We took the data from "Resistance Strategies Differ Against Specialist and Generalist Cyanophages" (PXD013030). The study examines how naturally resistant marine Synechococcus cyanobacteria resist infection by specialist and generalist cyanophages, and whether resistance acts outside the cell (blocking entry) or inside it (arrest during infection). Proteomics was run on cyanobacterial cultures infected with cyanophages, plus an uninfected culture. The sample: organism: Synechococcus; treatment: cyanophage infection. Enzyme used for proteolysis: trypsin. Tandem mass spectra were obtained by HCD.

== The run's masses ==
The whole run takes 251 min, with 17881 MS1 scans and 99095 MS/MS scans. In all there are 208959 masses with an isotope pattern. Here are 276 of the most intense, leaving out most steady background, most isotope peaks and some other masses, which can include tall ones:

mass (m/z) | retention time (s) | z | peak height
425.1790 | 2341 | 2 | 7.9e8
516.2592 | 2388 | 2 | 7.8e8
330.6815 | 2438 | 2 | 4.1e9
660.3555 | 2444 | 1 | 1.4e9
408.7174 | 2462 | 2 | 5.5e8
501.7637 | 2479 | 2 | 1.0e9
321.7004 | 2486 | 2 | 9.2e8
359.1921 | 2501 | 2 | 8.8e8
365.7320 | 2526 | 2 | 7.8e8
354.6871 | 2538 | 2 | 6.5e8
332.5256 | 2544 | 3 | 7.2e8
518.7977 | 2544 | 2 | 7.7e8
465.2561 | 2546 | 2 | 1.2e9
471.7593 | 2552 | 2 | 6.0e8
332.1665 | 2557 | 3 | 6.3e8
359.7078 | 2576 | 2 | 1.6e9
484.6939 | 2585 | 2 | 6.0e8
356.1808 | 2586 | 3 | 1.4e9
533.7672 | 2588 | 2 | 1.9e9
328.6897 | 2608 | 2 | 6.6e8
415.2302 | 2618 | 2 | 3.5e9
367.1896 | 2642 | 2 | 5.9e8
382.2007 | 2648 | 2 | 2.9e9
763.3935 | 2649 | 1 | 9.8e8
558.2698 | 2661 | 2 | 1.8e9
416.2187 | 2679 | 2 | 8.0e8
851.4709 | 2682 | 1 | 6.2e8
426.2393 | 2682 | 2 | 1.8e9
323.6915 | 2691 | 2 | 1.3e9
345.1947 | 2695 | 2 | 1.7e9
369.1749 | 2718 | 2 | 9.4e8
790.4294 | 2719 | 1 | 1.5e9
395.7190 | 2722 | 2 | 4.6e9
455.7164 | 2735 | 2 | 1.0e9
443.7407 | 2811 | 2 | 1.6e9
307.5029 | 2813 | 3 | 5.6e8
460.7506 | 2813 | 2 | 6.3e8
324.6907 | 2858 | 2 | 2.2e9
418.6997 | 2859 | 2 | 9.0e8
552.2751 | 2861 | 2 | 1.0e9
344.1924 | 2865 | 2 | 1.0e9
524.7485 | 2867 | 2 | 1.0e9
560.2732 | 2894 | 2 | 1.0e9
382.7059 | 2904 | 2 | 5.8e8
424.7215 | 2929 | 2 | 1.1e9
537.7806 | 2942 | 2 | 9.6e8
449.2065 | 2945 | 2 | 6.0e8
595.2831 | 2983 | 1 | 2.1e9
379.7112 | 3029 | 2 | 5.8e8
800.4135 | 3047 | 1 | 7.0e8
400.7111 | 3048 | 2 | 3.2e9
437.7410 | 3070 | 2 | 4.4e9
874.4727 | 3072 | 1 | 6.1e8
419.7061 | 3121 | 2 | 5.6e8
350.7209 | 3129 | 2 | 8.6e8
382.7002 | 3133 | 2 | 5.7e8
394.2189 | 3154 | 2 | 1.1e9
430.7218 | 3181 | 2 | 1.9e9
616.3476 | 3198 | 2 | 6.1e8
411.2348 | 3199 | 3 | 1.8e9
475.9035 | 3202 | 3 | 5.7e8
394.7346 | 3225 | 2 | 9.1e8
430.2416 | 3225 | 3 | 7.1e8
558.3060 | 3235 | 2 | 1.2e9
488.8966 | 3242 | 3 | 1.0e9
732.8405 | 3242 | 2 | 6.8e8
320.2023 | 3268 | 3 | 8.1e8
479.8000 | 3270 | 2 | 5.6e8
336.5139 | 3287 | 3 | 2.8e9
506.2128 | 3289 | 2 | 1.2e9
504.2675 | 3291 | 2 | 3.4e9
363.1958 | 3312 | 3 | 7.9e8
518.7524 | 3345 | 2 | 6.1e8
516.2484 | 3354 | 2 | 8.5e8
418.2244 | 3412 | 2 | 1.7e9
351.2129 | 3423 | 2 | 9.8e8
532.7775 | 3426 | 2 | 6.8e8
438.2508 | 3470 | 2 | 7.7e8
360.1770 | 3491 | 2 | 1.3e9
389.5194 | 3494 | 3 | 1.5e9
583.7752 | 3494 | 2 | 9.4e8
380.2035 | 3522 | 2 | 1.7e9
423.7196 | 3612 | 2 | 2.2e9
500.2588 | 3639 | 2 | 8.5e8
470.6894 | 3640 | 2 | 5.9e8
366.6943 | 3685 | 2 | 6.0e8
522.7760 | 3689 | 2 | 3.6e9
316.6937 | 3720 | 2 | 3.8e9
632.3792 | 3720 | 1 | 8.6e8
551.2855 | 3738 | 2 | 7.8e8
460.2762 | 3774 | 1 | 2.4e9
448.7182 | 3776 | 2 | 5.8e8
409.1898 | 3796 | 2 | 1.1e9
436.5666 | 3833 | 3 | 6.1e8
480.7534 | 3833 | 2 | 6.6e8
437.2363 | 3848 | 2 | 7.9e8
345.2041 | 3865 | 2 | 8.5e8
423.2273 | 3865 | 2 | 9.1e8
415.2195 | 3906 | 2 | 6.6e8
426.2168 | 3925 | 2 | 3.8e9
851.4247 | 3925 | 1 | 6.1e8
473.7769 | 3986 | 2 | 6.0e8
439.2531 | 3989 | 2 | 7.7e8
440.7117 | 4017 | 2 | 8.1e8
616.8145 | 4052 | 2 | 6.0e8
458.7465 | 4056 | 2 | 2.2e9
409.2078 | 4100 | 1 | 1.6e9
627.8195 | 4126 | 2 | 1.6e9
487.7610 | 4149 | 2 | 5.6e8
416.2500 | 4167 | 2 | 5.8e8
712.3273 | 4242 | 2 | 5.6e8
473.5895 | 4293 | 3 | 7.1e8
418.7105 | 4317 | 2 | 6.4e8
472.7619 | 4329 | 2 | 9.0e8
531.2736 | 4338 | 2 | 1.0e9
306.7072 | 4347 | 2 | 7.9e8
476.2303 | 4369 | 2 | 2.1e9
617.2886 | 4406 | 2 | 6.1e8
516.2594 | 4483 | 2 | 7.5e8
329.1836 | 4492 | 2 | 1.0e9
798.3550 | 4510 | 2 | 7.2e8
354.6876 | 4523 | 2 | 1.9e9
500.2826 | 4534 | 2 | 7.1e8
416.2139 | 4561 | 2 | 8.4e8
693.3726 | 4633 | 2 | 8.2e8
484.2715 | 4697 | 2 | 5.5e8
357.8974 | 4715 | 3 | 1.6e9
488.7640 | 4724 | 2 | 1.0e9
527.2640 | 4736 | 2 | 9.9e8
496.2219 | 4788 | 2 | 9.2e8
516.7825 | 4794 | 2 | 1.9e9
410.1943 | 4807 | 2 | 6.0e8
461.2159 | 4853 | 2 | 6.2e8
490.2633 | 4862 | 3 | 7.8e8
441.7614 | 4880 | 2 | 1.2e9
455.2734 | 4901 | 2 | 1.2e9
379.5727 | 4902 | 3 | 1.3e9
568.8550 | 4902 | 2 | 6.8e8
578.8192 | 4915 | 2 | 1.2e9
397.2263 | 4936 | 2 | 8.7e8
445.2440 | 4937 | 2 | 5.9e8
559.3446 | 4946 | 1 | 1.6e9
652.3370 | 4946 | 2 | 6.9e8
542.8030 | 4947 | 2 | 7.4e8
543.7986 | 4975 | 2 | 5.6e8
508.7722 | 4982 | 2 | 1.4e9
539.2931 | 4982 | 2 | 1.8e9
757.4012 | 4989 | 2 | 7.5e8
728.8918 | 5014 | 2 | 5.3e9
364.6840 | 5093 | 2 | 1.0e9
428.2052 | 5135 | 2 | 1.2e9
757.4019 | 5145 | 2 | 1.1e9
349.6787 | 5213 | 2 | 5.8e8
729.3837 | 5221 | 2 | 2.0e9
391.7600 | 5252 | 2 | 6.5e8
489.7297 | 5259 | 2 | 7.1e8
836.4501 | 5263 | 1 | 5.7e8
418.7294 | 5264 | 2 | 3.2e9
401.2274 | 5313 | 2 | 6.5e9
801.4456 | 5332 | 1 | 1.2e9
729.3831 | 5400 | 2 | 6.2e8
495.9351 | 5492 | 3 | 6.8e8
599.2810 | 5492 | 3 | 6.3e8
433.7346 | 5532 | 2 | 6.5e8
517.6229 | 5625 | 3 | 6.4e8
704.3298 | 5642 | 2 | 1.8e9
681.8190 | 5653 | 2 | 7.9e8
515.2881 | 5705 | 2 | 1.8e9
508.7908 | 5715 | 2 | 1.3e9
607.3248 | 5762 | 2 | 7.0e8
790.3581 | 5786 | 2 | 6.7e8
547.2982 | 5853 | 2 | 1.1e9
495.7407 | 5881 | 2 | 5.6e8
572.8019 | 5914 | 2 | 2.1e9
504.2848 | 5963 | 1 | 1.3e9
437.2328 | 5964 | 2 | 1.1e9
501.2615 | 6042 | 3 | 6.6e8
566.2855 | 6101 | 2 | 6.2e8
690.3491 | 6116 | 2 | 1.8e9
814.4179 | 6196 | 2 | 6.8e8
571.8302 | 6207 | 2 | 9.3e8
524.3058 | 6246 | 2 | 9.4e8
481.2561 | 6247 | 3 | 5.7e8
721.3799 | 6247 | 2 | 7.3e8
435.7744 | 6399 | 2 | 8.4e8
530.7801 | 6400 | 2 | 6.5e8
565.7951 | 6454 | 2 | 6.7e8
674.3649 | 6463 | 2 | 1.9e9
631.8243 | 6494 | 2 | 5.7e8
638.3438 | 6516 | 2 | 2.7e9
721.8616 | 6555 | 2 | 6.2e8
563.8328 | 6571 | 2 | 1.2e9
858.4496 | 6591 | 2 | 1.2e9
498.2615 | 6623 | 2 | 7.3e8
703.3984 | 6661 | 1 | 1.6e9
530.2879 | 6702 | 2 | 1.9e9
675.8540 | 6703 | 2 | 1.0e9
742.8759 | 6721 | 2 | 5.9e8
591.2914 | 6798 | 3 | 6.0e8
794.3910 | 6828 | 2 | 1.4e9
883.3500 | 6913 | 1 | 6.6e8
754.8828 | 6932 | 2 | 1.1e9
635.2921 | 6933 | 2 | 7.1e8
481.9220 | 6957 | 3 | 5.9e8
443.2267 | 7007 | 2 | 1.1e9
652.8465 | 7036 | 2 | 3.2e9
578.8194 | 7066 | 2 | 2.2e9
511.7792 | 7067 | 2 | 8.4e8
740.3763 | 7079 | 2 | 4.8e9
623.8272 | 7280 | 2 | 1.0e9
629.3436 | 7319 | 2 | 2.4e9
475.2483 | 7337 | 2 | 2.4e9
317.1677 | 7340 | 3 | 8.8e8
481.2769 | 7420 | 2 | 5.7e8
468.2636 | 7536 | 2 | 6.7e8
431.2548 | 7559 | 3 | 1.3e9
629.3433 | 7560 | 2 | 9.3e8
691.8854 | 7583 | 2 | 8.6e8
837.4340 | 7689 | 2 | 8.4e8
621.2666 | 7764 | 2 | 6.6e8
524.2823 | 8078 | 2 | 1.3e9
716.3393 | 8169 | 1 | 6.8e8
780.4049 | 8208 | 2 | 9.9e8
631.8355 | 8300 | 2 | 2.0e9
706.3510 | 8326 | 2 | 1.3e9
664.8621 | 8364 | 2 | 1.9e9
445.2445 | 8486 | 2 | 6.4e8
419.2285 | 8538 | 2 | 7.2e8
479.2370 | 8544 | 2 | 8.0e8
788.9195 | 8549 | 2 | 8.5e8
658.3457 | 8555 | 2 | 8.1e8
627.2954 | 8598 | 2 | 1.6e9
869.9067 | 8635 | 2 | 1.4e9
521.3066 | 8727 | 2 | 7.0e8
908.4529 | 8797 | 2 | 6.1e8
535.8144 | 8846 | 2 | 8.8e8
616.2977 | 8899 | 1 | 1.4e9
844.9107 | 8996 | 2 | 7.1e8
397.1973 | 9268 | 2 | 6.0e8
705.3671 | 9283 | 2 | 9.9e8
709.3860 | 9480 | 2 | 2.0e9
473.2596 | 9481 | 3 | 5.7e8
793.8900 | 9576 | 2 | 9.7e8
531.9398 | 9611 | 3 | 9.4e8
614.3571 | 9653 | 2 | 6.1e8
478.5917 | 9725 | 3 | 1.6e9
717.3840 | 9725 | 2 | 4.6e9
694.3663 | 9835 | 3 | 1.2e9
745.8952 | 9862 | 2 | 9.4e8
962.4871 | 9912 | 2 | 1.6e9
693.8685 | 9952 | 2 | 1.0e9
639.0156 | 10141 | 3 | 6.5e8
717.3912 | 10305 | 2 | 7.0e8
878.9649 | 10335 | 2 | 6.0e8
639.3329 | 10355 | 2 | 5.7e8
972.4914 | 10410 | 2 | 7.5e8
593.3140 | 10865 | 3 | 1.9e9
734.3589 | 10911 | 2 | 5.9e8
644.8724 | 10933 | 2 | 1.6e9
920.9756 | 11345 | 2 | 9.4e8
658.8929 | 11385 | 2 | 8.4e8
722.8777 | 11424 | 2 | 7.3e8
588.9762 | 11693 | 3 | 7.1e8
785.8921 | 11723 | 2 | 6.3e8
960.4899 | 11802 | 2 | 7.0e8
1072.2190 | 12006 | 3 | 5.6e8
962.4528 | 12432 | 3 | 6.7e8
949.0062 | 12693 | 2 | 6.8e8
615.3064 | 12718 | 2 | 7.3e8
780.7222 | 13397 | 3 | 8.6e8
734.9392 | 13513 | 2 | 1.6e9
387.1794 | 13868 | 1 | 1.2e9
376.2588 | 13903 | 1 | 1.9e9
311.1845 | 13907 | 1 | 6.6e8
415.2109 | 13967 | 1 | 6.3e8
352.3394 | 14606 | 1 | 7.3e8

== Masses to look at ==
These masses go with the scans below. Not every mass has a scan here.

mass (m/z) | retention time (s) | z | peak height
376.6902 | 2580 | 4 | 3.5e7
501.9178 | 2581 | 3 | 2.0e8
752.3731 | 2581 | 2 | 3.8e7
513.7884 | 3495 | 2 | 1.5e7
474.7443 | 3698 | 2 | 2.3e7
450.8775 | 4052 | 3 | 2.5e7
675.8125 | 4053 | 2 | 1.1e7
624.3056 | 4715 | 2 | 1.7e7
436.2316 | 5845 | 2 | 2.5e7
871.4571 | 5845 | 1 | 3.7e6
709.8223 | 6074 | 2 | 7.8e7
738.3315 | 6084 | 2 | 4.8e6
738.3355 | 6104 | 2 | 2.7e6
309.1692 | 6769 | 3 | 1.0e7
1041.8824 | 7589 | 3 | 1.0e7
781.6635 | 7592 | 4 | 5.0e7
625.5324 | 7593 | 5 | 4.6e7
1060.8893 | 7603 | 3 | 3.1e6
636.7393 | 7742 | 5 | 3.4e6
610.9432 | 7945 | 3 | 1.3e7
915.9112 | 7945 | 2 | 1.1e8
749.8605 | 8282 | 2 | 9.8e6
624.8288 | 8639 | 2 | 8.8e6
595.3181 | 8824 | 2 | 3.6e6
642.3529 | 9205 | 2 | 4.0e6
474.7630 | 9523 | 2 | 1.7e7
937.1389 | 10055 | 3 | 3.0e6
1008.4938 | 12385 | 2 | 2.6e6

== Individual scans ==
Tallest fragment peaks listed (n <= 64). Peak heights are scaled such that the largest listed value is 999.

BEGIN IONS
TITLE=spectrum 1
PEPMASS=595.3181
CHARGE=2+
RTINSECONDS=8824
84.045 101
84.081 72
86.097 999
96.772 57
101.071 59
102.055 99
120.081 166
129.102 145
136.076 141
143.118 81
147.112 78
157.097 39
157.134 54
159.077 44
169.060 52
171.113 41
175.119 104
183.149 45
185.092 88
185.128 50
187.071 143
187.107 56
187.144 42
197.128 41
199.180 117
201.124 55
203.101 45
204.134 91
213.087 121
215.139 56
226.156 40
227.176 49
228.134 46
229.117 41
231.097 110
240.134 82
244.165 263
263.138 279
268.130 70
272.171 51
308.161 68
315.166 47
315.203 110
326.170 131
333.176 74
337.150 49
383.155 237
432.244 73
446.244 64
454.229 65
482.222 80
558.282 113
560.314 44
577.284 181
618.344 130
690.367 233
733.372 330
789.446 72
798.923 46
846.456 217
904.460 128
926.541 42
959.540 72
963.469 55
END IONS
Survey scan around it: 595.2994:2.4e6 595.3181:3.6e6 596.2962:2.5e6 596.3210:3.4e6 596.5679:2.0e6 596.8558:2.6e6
Interpreted peaks:
immonium L/I 86.097
y7 733.372
y8 846.456
y1-H2O 129.102
b3-H2O 326.170
y6 618.344
b2-H2O 213.087
b2 231.097
immonium E-H2O 84.045
a1 102.055
y2 204.134
y1 147.112
y3 333.176
y4 432.244
immonium K-NH3 84.081
y9 959.540
y2-NH3 187.107
y3-H2O 315.166
a2 203.101
Leading candidate: ETIIDSVVEGK, confident, 99%

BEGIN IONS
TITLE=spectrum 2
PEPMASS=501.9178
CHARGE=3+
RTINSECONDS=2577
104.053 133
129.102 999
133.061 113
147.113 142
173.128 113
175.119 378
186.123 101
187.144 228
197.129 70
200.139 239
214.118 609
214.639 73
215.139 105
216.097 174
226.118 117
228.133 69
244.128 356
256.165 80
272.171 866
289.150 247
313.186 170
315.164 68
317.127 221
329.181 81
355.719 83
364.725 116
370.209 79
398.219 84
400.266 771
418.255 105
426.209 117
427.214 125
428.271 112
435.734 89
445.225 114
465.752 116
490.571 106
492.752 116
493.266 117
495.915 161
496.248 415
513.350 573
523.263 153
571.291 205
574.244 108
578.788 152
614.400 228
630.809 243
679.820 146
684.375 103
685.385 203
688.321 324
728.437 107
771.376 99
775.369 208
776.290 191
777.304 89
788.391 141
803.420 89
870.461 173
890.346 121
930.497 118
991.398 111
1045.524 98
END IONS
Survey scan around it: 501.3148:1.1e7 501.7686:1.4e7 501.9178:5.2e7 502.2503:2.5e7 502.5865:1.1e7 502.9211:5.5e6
Interpreted peaks:
y2 272.171
y3 400.266
y4 513.350
y1 175.119
b2 244.128
y12^2 688.321
y11^2 630.809
int TI-CO 187.144
y5 614.400
int SQ 216.097
prec-H2O^3 495.915
y9^2 523.263
y10-NH3^2 578.788
b8 890.346
y8 930.497
b2-H2O 226.118
y6^2 364.725
y8^2 465.752
b9 991.398
b5 574.244
y6 728.437
int TI 215.139
y9 1045.524
y6-H2O^2 355.719
int NTI 329.181
int TI-H2O 197.129
Leading candidate: KDSQDSDNTIKPR, confident, 99%

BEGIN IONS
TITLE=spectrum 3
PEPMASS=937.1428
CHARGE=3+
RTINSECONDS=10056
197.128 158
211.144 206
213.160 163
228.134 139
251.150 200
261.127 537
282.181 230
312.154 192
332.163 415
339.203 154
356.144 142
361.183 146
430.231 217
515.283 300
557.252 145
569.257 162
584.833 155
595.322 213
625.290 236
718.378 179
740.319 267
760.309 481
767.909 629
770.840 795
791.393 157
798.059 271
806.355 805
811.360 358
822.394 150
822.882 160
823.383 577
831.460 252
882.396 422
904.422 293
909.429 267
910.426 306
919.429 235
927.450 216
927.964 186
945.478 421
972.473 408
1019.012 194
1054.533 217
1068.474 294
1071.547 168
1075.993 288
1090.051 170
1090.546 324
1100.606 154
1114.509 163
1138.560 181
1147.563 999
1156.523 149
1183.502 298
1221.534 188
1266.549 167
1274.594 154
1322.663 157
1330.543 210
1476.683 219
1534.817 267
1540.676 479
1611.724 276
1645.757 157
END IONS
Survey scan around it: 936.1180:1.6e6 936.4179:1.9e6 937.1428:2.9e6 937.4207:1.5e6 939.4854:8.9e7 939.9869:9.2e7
Interpreted peaks:
b21^2 1147.563
b14^2 767.909
b17^2 945.478
b20^2 isotope 1090.546
y6 515.283
b14 1534.817
int PLA 282.181
b19^2 1054.533
b18^2 1019.012
b21-H2O^2 1138.560
b13^2 718.378
b20^2 1090.051
b2 213.160
y13 1274.594
int PLAG 339.203
int PEE 356.144
Leading candidate: LVLKDKPPEDGNEVPEEFAADPLAGAS via the M+1 peak, probable, 90%

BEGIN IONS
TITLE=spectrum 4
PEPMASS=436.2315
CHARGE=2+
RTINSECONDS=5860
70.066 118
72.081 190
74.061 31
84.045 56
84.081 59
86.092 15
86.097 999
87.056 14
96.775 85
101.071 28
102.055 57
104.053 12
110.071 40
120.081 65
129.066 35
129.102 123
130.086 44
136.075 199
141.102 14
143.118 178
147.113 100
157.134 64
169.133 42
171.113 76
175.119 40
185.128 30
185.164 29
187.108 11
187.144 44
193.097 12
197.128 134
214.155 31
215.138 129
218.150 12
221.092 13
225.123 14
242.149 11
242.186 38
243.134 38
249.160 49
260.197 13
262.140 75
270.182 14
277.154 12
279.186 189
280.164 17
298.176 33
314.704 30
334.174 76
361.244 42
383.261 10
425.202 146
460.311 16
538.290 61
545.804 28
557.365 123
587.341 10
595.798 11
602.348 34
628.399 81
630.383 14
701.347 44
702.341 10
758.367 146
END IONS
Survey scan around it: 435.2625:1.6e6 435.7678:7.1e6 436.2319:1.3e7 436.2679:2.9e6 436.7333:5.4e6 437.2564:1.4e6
Interpreted peaks:
immonium L/I 86.097
immonium Y 136.075
a2 143.118
y3 425.202
y6 758.367
y1-H2O 129.102
y1 147.113
b3 334.174
b2 171.113
y2 262.140
y4 538.290
immonium K-NH3 84.081
int YI-CO 249.160
y5 701.347
y1-NH3 130.086
int GY 221.092
int YI 277.154
int GY-CO 193.097
Leading candidate: LGYIYDK, confident, 99%

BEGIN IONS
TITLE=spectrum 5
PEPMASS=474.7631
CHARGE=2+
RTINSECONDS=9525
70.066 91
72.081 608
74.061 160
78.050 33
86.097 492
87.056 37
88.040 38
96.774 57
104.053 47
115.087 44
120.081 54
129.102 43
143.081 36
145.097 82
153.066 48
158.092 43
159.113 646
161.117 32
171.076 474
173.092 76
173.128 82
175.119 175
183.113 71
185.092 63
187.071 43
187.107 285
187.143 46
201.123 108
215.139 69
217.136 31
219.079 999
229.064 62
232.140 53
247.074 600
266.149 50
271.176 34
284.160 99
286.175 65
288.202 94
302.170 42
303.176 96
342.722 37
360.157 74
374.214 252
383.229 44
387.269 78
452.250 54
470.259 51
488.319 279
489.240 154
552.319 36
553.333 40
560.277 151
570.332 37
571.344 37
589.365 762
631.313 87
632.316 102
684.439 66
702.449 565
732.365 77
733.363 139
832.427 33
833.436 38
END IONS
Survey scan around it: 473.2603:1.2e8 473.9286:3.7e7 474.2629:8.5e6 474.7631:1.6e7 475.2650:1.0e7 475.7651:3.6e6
Interpreted peaks:
a2 219.079
y5 589.365
immonium V 72.081
b2 247.074
y6 702.449
immonium L/I 86.097
y4 488.319
y1 175.119
immonium T 74.061
int TV 201.123
int TTV-H2O 284.160
y2 288.202
int TV-CO 173.128
y3 387.269
b3 360.157
int TV-H2O 183.113
int LT 215.139
y6-H2O 684.439
b2-H2O 229.064
immonium M 104.053
int LT-CO 187.143
y1-NH3 158.092
int TTV 302.170
a1 88.040
y6-H2O^2 342.722
y2-NH3 271.176
Leading candidate: DMLTTVLR, confident, 99%

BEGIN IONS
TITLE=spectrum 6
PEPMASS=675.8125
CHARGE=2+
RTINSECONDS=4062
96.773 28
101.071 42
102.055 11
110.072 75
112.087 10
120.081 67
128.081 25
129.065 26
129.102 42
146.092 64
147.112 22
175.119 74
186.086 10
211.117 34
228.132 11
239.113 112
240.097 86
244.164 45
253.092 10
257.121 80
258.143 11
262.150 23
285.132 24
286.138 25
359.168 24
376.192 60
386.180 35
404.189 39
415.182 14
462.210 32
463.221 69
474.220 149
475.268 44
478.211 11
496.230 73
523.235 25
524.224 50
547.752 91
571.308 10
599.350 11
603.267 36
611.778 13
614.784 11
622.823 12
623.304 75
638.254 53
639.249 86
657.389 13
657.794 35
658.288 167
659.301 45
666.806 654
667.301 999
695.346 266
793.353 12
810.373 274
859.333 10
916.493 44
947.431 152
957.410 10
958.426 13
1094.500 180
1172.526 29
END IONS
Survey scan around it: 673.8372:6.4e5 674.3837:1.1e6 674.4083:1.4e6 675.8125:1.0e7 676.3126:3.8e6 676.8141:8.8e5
Interpreted peaks:
prec-NH3^2 667.301
prec-H2O^2 666.806
y7 810.373
y6 695.346
y9 1094.500
y8 947.431
y8^2 474.220
b2-H2O 239.113
y9^2 547.752
b5-NH3 639.249
b2-NH3 240.097
b2 257.121
immonium H 110.072
y1 175.119
immonium F 120.081
y3 376.192
b4-NH3 524.224
a1 101.071
b3 404.189
y10-NH3^2 603.267
b3-H2O 386.180
b4-H2O 523.235
y3-NH3 359.168
int FH 285.132
y2 262.150
y10^2 611.778
y7-NH3 793.353
immonium R-NH3 112.087
b8-H2O 957.410
int HD 253.092
b7-NH3 859.333
Leading candidate: QQFHDGYVNSR, confident, 99%

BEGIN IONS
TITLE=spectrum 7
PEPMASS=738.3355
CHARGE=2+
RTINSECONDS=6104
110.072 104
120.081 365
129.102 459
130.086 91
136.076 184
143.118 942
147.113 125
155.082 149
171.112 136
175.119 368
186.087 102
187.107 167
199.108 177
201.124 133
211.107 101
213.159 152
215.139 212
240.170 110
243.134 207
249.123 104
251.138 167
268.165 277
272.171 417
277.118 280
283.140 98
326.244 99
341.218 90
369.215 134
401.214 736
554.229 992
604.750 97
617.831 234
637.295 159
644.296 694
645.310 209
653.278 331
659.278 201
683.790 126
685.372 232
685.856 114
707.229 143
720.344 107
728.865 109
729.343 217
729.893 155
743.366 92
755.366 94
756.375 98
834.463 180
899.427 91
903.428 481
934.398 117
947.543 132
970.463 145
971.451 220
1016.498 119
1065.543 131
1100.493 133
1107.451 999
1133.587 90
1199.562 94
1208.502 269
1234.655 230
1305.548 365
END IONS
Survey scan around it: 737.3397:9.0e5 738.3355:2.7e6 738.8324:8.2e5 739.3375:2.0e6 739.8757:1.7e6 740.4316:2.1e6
Interpreted peaks:
y9 1107.451
y9^2 554.229
a1 143.118
y3 401.214
y1 175.119
y11 1305.548
y11^2 653.278
b2 268.165
y10 1208.502
immonium Y 136.076
int PT 199.108
int PG 155.082
b1 171.112
b3 369.215
a2 240.170
y10^2 604.750
a3 341.218
Leading candidate: [Carbamidomethyl]-LPTPGC[Carbamidomethyl]YNDPER, possible, 40%

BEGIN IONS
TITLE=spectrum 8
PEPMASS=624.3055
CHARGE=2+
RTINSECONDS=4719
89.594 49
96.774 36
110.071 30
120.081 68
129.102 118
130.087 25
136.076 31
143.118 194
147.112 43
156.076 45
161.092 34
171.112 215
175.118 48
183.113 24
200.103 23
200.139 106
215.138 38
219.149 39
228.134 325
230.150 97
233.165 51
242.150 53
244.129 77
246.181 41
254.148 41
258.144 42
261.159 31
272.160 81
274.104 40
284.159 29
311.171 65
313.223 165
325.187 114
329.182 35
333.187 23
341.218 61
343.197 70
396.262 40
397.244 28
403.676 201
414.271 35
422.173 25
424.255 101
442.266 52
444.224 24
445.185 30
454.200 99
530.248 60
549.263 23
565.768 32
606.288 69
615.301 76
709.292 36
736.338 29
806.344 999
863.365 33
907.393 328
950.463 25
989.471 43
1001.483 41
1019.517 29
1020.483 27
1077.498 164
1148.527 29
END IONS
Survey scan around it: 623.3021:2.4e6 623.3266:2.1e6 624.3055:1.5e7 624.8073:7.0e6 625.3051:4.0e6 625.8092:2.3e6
Interpreted peaks:
y7 806.344
y8 907.393
b3 228.134
b2 171.112
y7^2 403.676
a2 143.118
a4 313.223
y10 1077.498
a3 200.139
b5-H2O 424.255
y8^2 454.200
int GLT 272.160
prec-H2O^2 615.301
int AGLT 343.197
b4 341.218
y10-H2O^2 530.248
int AGL 242.150
b5 442.266
y1 175.118
int GLT-H2O 254.148
int LT 215.138
y6 709.292
a5 414.271
y11-H2O^2 565.768
y11 1148.527
y9 1020.483
y4-H2O 444.224
y3 333.187
y5 549.263
Leading candidate: VAGLTPC[Carbamidomethyl]SESAR, confident, 99%

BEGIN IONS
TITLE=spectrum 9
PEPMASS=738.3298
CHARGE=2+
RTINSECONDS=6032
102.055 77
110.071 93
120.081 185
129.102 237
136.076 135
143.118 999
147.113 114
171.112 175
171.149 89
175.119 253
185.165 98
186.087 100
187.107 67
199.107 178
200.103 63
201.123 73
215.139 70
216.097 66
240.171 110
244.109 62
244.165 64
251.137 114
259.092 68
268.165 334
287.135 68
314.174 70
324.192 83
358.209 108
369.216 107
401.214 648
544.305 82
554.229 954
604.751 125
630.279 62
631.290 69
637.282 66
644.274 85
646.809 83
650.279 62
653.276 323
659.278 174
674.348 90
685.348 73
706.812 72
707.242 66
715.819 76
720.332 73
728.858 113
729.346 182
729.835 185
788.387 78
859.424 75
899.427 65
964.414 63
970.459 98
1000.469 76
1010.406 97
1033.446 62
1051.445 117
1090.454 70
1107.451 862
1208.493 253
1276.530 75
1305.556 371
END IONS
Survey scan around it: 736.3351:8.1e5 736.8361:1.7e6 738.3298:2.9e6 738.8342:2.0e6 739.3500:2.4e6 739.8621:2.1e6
Interpreted peaks:
a1 143.118
y9^2 554.229
y9 1107.451
y3 401.214
y11 1305.556
b2 268.165
y11^2 653.276
y1 175.119
y10 1208.493
int PT 199.107
b1 171.112
immonium Y 136.076
y10^2 604.751
a2 240.171
b3 369.216
y8 1010.406
y11-H2O^2 644.274
immonium E 102.055
y2-NH3 287.135
int PGC[Carbamidomethyl]YND 707.242
y5 630.279
Leading candidate: [Carbamidomethyl]-LPTPGC[Carbamidomethyl]YNDPER, probable, 85%

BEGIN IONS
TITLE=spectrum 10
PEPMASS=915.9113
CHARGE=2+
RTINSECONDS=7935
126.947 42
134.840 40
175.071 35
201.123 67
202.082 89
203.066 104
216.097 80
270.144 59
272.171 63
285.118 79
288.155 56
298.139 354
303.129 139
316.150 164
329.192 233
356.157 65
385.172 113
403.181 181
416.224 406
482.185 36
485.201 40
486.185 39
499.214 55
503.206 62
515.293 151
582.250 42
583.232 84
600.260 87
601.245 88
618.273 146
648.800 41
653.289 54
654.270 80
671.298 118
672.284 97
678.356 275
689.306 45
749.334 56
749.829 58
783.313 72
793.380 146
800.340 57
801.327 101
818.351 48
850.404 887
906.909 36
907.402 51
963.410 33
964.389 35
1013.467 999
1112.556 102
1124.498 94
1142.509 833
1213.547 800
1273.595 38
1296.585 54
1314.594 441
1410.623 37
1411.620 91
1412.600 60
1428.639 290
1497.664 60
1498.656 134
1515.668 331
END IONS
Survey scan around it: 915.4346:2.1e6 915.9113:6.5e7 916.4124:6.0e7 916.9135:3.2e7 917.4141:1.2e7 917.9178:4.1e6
Interpreted peaks:
y9 1013.467
y8 850.404
y10 1142.509
y11 1213.547
y12 1314.594
y4 416.224
b3-H2O 298.139
y14 1515.668
y13 1428.639
y6 678.356
y3 329.192
b4 403.181
b3 316.150
y5 515.293
y7 793.380
b6 618.273
int SNT 303.129
b7-H2O 671.298
b4-H2O 385.172
b2 203.066
b8-NH3 801.327
b7-NH3 672.284
y10-H2O 1124.498
y13-NH3 1411.620
int SN 202.082
b6-NH3 601.245
b6-H2O 600.260
int NT 216.097
int SNT-H2O 285.118
int SI 201.123
y2 272.171
y14-H2O 1497.664
y14-NH3^2 749.829
b8-H2O 800.340
a3 288.155
y14-H2O^2 749.334
b5-H2O 499.214
y12-H2O 1296.585
prec-NH3^2 907.402
b8 818.351
b7 689.306
y12-H2O^2 648.800
y13-H2O 1410.623
prec-H2O^2 906.909
b9-NH3 964.389
a2 175.071
b9-H2O 963.410
Leading candidate: DSISNTAEYGDYVSGPR, confident, 99%

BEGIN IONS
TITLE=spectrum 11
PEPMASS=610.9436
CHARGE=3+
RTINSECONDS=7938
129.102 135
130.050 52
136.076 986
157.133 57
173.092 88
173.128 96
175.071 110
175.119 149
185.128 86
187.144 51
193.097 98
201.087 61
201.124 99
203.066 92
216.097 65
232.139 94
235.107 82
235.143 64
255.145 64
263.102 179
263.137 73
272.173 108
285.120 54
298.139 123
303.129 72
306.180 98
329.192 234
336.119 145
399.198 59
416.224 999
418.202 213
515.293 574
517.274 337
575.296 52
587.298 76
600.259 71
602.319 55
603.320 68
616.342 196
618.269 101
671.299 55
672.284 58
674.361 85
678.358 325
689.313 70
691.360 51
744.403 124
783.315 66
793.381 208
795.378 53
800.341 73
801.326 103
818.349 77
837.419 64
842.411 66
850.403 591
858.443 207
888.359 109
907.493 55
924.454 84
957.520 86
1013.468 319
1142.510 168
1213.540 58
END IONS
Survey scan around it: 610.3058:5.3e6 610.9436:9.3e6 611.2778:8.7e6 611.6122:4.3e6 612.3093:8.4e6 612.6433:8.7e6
Same neutral mass as scan 10, in a different charge state and at about the same time. The peaks in common include that scan's y4, y5, y6, y7, y8, y9, y10 and y11.
Interpreted peaks:
y4 416.224
immonium Y 136.076
y8 850.403
y5 515.293
y6 678.358
y9 1013.468
y3 329.192
y7 793.381
y10 1142.510
y1 175.119
int YGD 336.119
b3-H2O 298.139
a2 175.071
y2 272.173
b8-NH3 801.326
b6 618.269
int SI 201.124
int SI-CO 173.128
b2 203.066
int TA 173.092
b8 818.349
int YV 263.137
b8-H2O 800.341
int SNT 303.129
b6-H2O 600.259
b7 689.313
int NT 216.097
int YV-CO 235.143
y2-NH3 255.145
int AE 201.087
y4-NH3 399.198
b7-NH3 672.284
y11 1213.540
b7-H2O 671.299
int SNT-H2O 285.120
Leading candidate: DSISNTAEYGDYVSGPR, confident, 99%

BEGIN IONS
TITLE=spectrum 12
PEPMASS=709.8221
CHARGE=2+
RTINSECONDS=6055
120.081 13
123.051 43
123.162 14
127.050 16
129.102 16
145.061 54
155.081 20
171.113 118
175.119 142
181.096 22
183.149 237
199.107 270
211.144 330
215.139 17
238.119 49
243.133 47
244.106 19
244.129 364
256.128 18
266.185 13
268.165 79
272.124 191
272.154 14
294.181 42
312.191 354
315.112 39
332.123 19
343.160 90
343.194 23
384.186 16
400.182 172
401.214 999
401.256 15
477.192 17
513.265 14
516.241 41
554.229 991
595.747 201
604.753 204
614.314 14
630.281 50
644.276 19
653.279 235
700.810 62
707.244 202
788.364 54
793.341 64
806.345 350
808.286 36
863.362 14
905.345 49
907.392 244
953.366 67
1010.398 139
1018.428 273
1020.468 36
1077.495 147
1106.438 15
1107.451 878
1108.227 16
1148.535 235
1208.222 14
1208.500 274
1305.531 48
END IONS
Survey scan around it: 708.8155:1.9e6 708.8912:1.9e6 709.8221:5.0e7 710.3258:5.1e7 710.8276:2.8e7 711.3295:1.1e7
Against scan 9, this peptide measures about 57.02 Da lighter. Shared peaks include that scan's y3, y5, y8, y9, y9^2, y10, y10^2 and y11^2. Moved by the same mass: that scan's b2 to 211.144.
Interpreted peaks:
y3 401.214
y9^2 554.229
y9 1107.451
b3 312.191
b2 211.144
y10 1208.500
b9 1018.428
int PT 199.107
a2 183.149
y11^2 653.279
y10^2 604.753
int PGC[Carbamidomethyl]YND 707.244
y10-H2O^2 595.747
y1 175.119
y8 1010.398
int PT-CO 171.113
y6 793.341
prec-H2O^2 700.810
y5 630.281
int TPG-H2O 238.119
b3-H2O 294.181
y4 516.241
int PGC[Carbamidomethyl] 315.112
int PT-H2O 181.096
int PG 155.081
y11-H2O^2 644.276
int TPG 256.128
y7^2 477.192
y3-NH3 384.186
Leading candidate: LPTPGC[Carbamidomethyl]YNDPER, confident, 99%

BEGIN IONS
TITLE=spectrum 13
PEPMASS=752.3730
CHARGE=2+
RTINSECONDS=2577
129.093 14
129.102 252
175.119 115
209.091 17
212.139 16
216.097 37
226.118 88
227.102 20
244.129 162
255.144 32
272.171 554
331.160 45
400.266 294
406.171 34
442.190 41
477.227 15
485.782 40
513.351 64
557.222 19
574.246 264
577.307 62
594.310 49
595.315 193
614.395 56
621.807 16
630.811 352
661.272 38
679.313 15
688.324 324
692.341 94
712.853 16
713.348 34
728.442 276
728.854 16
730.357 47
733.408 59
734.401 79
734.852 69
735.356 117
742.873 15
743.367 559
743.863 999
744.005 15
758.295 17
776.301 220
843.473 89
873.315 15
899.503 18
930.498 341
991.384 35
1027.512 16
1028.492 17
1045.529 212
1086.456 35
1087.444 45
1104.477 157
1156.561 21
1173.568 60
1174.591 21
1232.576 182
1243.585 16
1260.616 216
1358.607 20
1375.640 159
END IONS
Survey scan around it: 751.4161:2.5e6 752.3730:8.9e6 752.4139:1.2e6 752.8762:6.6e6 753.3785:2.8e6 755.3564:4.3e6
Same neutral mass as scan 2, at another charge and at about the same time. The peaks in common include scan 2's y3, y4, y5, y6, y8, y9, y11^2 and y12^2.
Interpreted peaks:
prec-NH3^2 743.863
prec-H2O^2 743.367
y2 272.171
y11^2 630.811
y8 930.498
y12^2 688.324
y3 400.266
y6 728.442
b5 574.246
b7 776.301
y11 1260.616
y9 1045.529
b11 1232.576
b2 244.129
y12 1375.640
b10 1104.477
y1 175.119
y7 843.473
b2-H2O 226.118
y4 513.351
y5 614.395
b3 331.160
b10-NH3 1087.444
b4-NH3 442.190
b6 661.272
int SQ 216.097
y2-NH3 255.144
y10-NH3 1156.561
y12-NH3 1358.607
b2-NH3 227.102
b5-NH3 557.222
b7-H2O 758.295
y9-NH3 1028.492
y11-NH3 1243.585
y11-H2O^2 621.807
y9-H2O 1027.512
y12-H2O^2 679.313
b8-NH3 873.315
Leading candidate: KDSQDSDNTIKPR, confident, 99%

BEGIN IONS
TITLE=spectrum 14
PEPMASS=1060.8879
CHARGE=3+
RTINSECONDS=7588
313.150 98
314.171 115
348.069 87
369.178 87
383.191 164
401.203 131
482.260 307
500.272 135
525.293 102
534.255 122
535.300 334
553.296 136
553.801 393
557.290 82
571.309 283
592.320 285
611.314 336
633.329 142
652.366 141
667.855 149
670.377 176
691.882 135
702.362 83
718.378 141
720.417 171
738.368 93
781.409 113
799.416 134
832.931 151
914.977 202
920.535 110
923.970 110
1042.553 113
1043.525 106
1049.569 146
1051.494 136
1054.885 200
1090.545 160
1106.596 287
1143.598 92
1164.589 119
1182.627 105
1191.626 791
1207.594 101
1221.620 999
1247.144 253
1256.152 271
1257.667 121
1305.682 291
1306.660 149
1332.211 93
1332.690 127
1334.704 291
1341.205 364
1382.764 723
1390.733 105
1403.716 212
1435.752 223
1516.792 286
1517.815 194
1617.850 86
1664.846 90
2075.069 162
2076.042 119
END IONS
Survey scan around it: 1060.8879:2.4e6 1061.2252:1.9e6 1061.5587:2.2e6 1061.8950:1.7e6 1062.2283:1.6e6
Interpreted peaks: nothing assigned
Leading candidate: no peptide assigned

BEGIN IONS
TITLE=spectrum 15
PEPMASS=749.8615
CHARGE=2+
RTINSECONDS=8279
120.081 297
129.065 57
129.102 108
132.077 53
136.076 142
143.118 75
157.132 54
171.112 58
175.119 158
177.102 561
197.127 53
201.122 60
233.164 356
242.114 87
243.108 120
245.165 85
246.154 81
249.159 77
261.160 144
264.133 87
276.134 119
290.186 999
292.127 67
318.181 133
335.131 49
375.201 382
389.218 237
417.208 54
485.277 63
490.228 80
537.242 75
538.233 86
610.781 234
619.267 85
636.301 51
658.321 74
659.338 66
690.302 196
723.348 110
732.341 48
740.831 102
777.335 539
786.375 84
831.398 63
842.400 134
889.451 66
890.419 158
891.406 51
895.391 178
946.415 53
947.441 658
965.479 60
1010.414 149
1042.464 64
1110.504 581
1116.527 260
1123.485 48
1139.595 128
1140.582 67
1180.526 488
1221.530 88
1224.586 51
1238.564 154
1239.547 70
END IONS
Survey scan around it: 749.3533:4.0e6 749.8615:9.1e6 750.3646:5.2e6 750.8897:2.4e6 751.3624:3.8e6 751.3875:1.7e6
Interpreted peaks:
y9 947.441
y10 1110.504
y7 777.335
y3 375.201
a2 233.164
immonium F 120.081
b3 389.218
y11-H2O^2 610.781
y6 690.302
y8 890.419
y1 175.119
y11 1238.564
b2 261.160
immonium Y 136.076
int FQ 276.134
y11-NH3 1221.530
int QY-CO 264.133
y5 619.267
y2 246.154
y4 490.228
int GL-CO 143.118
int QY 292.127
int LS 201.122
int GL 171.112
Leading candidate: LFQYGLSAEDEAR, confident, 99%

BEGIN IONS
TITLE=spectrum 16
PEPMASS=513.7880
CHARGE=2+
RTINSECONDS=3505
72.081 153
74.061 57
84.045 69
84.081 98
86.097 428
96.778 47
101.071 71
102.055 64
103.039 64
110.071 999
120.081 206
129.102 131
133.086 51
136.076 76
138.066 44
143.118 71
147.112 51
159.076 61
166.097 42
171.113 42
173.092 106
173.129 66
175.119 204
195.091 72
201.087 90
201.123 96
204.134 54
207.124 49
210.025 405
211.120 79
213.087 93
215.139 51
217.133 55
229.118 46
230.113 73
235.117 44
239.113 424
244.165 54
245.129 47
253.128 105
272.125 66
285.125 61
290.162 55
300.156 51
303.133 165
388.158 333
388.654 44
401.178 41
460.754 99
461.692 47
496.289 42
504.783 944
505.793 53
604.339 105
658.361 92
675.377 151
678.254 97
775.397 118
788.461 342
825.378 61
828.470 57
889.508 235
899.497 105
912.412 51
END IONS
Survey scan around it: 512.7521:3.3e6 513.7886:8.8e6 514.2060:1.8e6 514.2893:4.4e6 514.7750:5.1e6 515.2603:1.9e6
Interpreted peaks:
immonium H 110.071
prec-H2O^2 504.783
immonium L/I 86.097
b2 239.113
y8 788.461
y9 889.508
y1 175.119
y7 675.377
int AT 173.092
y6 604.339
a2 211.120
int GI-CO 143.118
int SA 159.076
immonium T 74.061
int TL 215.139
int GI 171.113
Leading candidate: HTLATSAGIR, confident, 99%

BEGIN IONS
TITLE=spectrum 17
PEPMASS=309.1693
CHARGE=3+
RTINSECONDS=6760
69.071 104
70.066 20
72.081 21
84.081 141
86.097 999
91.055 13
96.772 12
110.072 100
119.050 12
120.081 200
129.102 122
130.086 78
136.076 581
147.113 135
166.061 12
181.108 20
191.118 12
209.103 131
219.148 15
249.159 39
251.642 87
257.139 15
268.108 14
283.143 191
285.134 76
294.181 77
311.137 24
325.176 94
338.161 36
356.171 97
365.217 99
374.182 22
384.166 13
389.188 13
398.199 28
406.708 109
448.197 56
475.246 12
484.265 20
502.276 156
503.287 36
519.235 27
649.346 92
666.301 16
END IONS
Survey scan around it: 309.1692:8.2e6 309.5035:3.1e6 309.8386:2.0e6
Interpreted peaks: nothing assigned
Leading candidate: no confident match

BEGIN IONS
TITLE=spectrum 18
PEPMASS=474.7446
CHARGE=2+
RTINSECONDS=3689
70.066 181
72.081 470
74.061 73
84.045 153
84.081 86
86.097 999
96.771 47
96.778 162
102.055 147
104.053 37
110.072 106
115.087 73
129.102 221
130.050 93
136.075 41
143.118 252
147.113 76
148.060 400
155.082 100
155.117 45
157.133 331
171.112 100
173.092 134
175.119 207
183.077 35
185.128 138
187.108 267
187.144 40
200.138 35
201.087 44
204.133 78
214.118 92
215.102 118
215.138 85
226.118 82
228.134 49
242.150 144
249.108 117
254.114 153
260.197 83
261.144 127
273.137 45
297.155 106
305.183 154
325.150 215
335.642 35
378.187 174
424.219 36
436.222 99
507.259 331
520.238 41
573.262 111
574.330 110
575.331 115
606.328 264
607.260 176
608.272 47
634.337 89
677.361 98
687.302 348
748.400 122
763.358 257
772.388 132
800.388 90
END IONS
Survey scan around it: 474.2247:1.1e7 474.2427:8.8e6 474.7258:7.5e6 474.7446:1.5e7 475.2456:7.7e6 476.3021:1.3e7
Interpreted peaks:
immonium V 72.081
y5 507.259
y2-NH3 187.108
y6 606.328
y1-H2O 129.102
b4-H2O 325.150
y3 305.183
immonium E-H2O 84.045
b3-H2O 254.114
a1 102.055
int AAV 242.150
a2 173.092
y8 748.400
y4 436.222
y7 677.361
int AAA 214.118
immonium K-NH3 84.081
y2 204.133
y1 147.113
immonium T 74.061
b2 201.087
immonium M 104.053
b5-H2O 424.219
b2-H2O 183.077
Leading candidate: EAAAVAMTGK, confident, 99%

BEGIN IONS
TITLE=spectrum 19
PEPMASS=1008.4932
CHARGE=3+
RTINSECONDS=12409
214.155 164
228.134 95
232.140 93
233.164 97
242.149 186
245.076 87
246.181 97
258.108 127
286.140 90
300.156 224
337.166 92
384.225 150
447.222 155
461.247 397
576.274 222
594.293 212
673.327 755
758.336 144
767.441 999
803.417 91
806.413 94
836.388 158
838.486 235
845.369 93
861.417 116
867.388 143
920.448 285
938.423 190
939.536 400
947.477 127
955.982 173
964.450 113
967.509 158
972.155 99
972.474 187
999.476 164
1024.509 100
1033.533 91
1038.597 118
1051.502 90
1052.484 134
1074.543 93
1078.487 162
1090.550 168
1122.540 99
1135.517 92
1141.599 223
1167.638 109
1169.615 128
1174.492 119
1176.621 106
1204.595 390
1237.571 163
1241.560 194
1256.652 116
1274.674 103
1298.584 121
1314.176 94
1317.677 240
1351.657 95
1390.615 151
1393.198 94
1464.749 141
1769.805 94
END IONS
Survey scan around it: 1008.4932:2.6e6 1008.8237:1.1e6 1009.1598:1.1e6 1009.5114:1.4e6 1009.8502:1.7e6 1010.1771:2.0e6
Interpreted peaks:
y7 767.441
y9 939.536
y8 838.486
b3 300.156
y7^2 384.225
b7 758.336
b11 1174.492
y10 1038.597
y11 1167.638
b8 845.369
int STP 286.140
Leading candidate: ALDEPTMSVDDPVDELQEVTAPPLSTPR via the M+1 peak, probable, 90%

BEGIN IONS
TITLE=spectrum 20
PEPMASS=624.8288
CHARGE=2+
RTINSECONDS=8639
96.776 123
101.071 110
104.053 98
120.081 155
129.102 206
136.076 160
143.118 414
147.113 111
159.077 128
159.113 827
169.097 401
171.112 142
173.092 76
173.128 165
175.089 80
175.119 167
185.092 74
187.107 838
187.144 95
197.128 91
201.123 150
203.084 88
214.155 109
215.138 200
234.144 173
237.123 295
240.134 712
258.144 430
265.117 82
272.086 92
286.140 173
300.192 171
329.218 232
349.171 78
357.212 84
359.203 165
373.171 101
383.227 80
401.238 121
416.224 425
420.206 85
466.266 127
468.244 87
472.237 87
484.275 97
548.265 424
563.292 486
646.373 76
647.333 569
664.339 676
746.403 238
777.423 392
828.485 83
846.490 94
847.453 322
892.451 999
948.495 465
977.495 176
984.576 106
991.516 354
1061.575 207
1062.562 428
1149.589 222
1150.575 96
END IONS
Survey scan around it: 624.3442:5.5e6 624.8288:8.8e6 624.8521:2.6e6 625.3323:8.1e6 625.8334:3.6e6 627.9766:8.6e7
Interpreted peaks: nothing assigned
Leading candidate: unidentified

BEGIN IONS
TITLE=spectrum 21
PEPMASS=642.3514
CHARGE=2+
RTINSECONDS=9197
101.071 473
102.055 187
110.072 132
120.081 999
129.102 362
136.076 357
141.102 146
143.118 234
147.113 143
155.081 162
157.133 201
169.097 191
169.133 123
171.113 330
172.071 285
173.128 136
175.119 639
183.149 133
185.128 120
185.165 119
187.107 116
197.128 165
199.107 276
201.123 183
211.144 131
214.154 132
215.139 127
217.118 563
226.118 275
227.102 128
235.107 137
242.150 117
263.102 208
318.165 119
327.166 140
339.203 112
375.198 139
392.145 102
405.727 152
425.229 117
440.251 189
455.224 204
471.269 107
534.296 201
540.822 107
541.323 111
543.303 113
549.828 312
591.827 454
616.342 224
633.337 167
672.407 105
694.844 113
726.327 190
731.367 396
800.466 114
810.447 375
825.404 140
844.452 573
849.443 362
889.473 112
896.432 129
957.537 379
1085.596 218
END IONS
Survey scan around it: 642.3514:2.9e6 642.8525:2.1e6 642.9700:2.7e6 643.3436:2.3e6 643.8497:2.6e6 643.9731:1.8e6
Interpreted peaks:
y1 175.119
y7 844.452
immonium Q 101.071
y10^2 591.827
y6 731.367
y8 957.537
a2 171.113
b2 199.107
y5 616.342
y9 1085.596
y9-H2O^2 534.296
b4 440.251
immonium E 102.055
b3 327.166
y3 375.198
y9^2 543.303
int PQL 339.203
Leading candidate: TPQLLDQLAER, confident, 99%

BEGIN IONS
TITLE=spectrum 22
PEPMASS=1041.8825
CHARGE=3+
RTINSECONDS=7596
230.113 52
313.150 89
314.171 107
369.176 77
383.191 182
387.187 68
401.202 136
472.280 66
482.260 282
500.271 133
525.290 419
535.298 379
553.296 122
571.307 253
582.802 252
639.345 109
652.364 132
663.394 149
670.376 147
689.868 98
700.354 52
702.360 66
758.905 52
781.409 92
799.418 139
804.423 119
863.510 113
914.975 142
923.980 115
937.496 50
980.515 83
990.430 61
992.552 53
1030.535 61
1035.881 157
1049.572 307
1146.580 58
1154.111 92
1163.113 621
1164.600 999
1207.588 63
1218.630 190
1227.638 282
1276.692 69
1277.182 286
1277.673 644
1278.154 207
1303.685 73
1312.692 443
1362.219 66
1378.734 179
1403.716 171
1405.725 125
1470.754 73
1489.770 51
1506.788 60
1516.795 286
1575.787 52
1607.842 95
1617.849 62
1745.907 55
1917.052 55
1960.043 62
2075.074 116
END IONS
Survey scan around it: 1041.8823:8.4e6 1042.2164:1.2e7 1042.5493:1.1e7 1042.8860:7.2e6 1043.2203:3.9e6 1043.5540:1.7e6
Interpreted peaks:
y11 1164.600
y12 1277.673
y22^2 1163.113
y25^2 1312.692
y10^2 525.290
y5 535.298
y10 1049.572
b15 1516.795
b5-H2O 482.260
y23^2 1227.638
b6 571.307
y11^2 582.802
y23-H2O^2 1218.630
b4-H2O 383.191
y13 1378.734
b14 1403.716
prec-H2O^3 1035.881
y6 663.394
b7 670.376
b18-H2O^2 914.975
b8 799.418
b4 401.202
b5 500.271
b7-H2O 652.364
y27^2 1405.725
b6-H2O 553.296
y15^2 804.423
b20 2075.074
b18^2 923.980
y8 863.510
y12^2 639.345
b3 314.171
y13^2 689.868
y15 1607.842
y22-H2O^2 1154.111
b8-H2O 781.409
b19^2 980.515
y25-H2O^2 1303.685
int ESVA 387.187
b14^2 702.360
y26^2 1362.219
b12 1207.588
b16 1617.849
b19 1960.043
y14 1506.788
y11-H2O 1146.580
y18 1917.052
b17 1745.907
y9 992.552
b15^2 758.905
int TQ 230.113
y14-NH3 1489.770
y27^3 937.496
Leading candidate: AIESVAVEPSHSPVITQTIN[Deamidated]GETVKPGPHK, confident, 99%

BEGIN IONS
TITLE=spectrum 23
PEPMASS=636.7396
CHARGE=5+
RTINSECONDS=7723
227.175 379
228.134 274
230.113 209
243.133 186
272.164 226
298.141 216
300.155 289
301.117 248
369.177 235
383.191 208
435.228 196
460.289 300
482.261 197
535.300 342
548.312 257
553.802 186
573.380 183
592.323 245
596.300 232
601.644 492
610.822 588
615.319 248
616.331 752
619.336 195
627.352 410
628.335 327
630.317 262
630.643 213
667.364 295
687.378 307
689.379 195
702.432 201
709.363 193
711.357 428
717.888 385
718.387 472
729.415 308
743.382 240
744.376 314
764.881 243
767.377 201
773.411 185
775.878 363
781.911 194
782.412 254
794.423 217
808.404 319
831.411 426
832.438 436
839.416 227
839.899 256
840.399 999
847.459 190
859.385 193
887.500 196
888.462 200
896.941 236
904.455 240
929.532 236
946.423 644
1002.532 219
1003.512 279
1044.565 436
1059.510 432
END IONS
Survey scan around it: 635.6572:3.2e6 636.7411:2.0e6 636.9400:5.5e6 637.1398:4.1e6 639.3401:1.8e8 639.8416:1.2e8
Interpreted peaks:
y11^2 610.822
y13^2 isotope 718.387
y15^2 832.438
y13^2 717.888
y5 535.300
y19^3 687.378
y12^2 667.364
y14^2 isotope 782.412
y22^3 794.423
b4-H2O 383.191
b5-H2O 482.261
y14^2 781.911
y13-NH3^2 709.363
y10^2 553.802
y14-NH3^2 773.411
Leading candidate: AIESVAVEPSHSPVITQTINGETVK[Carbamidomethyl]PGPHK, unlikely, 15% / AIESVAVEPSHSPVITQTINGETVKPGPH[Carbamidomethyl]K, unlikely, 15% / AIESVAVEPSHSPVITQTINGE[Carbamidomethyl]TVKPGPHK, unlikely, 5%
Positional isomers that this scan does not fully resolve.

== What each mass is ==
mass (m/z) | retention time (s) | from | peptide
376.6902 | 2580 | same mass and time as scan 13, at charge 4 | KDSQDSDNTIKPR
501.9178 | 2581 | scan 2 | KDSQDSDNTIKPR
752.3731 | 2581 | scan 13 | KDSQDSDNTIKPR
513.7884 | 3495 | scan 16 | HTLATSAGIR
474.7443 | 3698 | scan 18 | EAAAVAMTGK
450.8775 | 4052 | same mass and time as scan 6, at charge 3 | QQFHDGYVNSR
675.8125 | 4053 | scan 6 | QQFHDGYVNSR
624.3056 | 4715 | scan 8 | VAGLTPC[Carbamidomethyl]SESAR
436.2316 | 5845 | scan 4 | LGYIYDK
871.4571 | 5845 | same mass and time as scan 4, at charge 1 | LGYIYDK
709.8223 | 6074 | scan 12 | LPTPGC[Carbamidomethyl]YNDPER
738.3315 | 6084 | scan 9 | [Carbamidomethyl]-LPTPGC[Carbamidomethyl]YNDPER
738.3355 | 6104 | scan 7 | [Carbamidomethyl]-LPTPGC[Carbamidomethyl]YNDPER (only a guess)
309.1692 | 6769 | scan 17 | no label
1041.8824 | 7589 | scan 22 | AIESVAVEPSHSPVITQTIN[Deamidated]GETVKPGPHK
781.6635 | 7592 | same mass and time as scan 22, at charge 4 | AIESVAVEPSHSPVITQTIN[Deamidated]GETVKPGPHK
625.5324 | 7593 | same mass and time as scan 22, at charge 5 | AIESVAVEPSHSPVITQTIN[Deamidated]GETVKPGPHK
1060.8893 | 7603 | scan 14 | no label
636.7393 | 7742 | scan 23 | AIESVAVEPSHSPVITQTINGETVK[Carbamidomethyl]PGPHK (only a guess)
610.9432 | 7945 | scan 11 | DSISNTAEYGDYVSGPR
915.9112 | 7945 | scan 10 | DSISNTAEYGDYVSGPR
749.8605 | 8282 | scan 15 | LFQYGLSAEDEAR
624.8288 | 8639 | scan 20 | no label
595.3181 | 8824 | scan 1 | ETIIDSVVEGK
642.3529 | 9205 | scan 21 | TPQLLDQLAER
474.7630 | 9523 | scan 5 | DMLTTVLR
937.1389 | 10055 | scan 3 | LVLKDKPPEDGNEVPEEFAADPLAGAS via the M+1 peak
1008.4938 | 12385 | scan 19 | ALDEPTMSVDDPVDELQEVTAPPLSTPR via the M+1 peak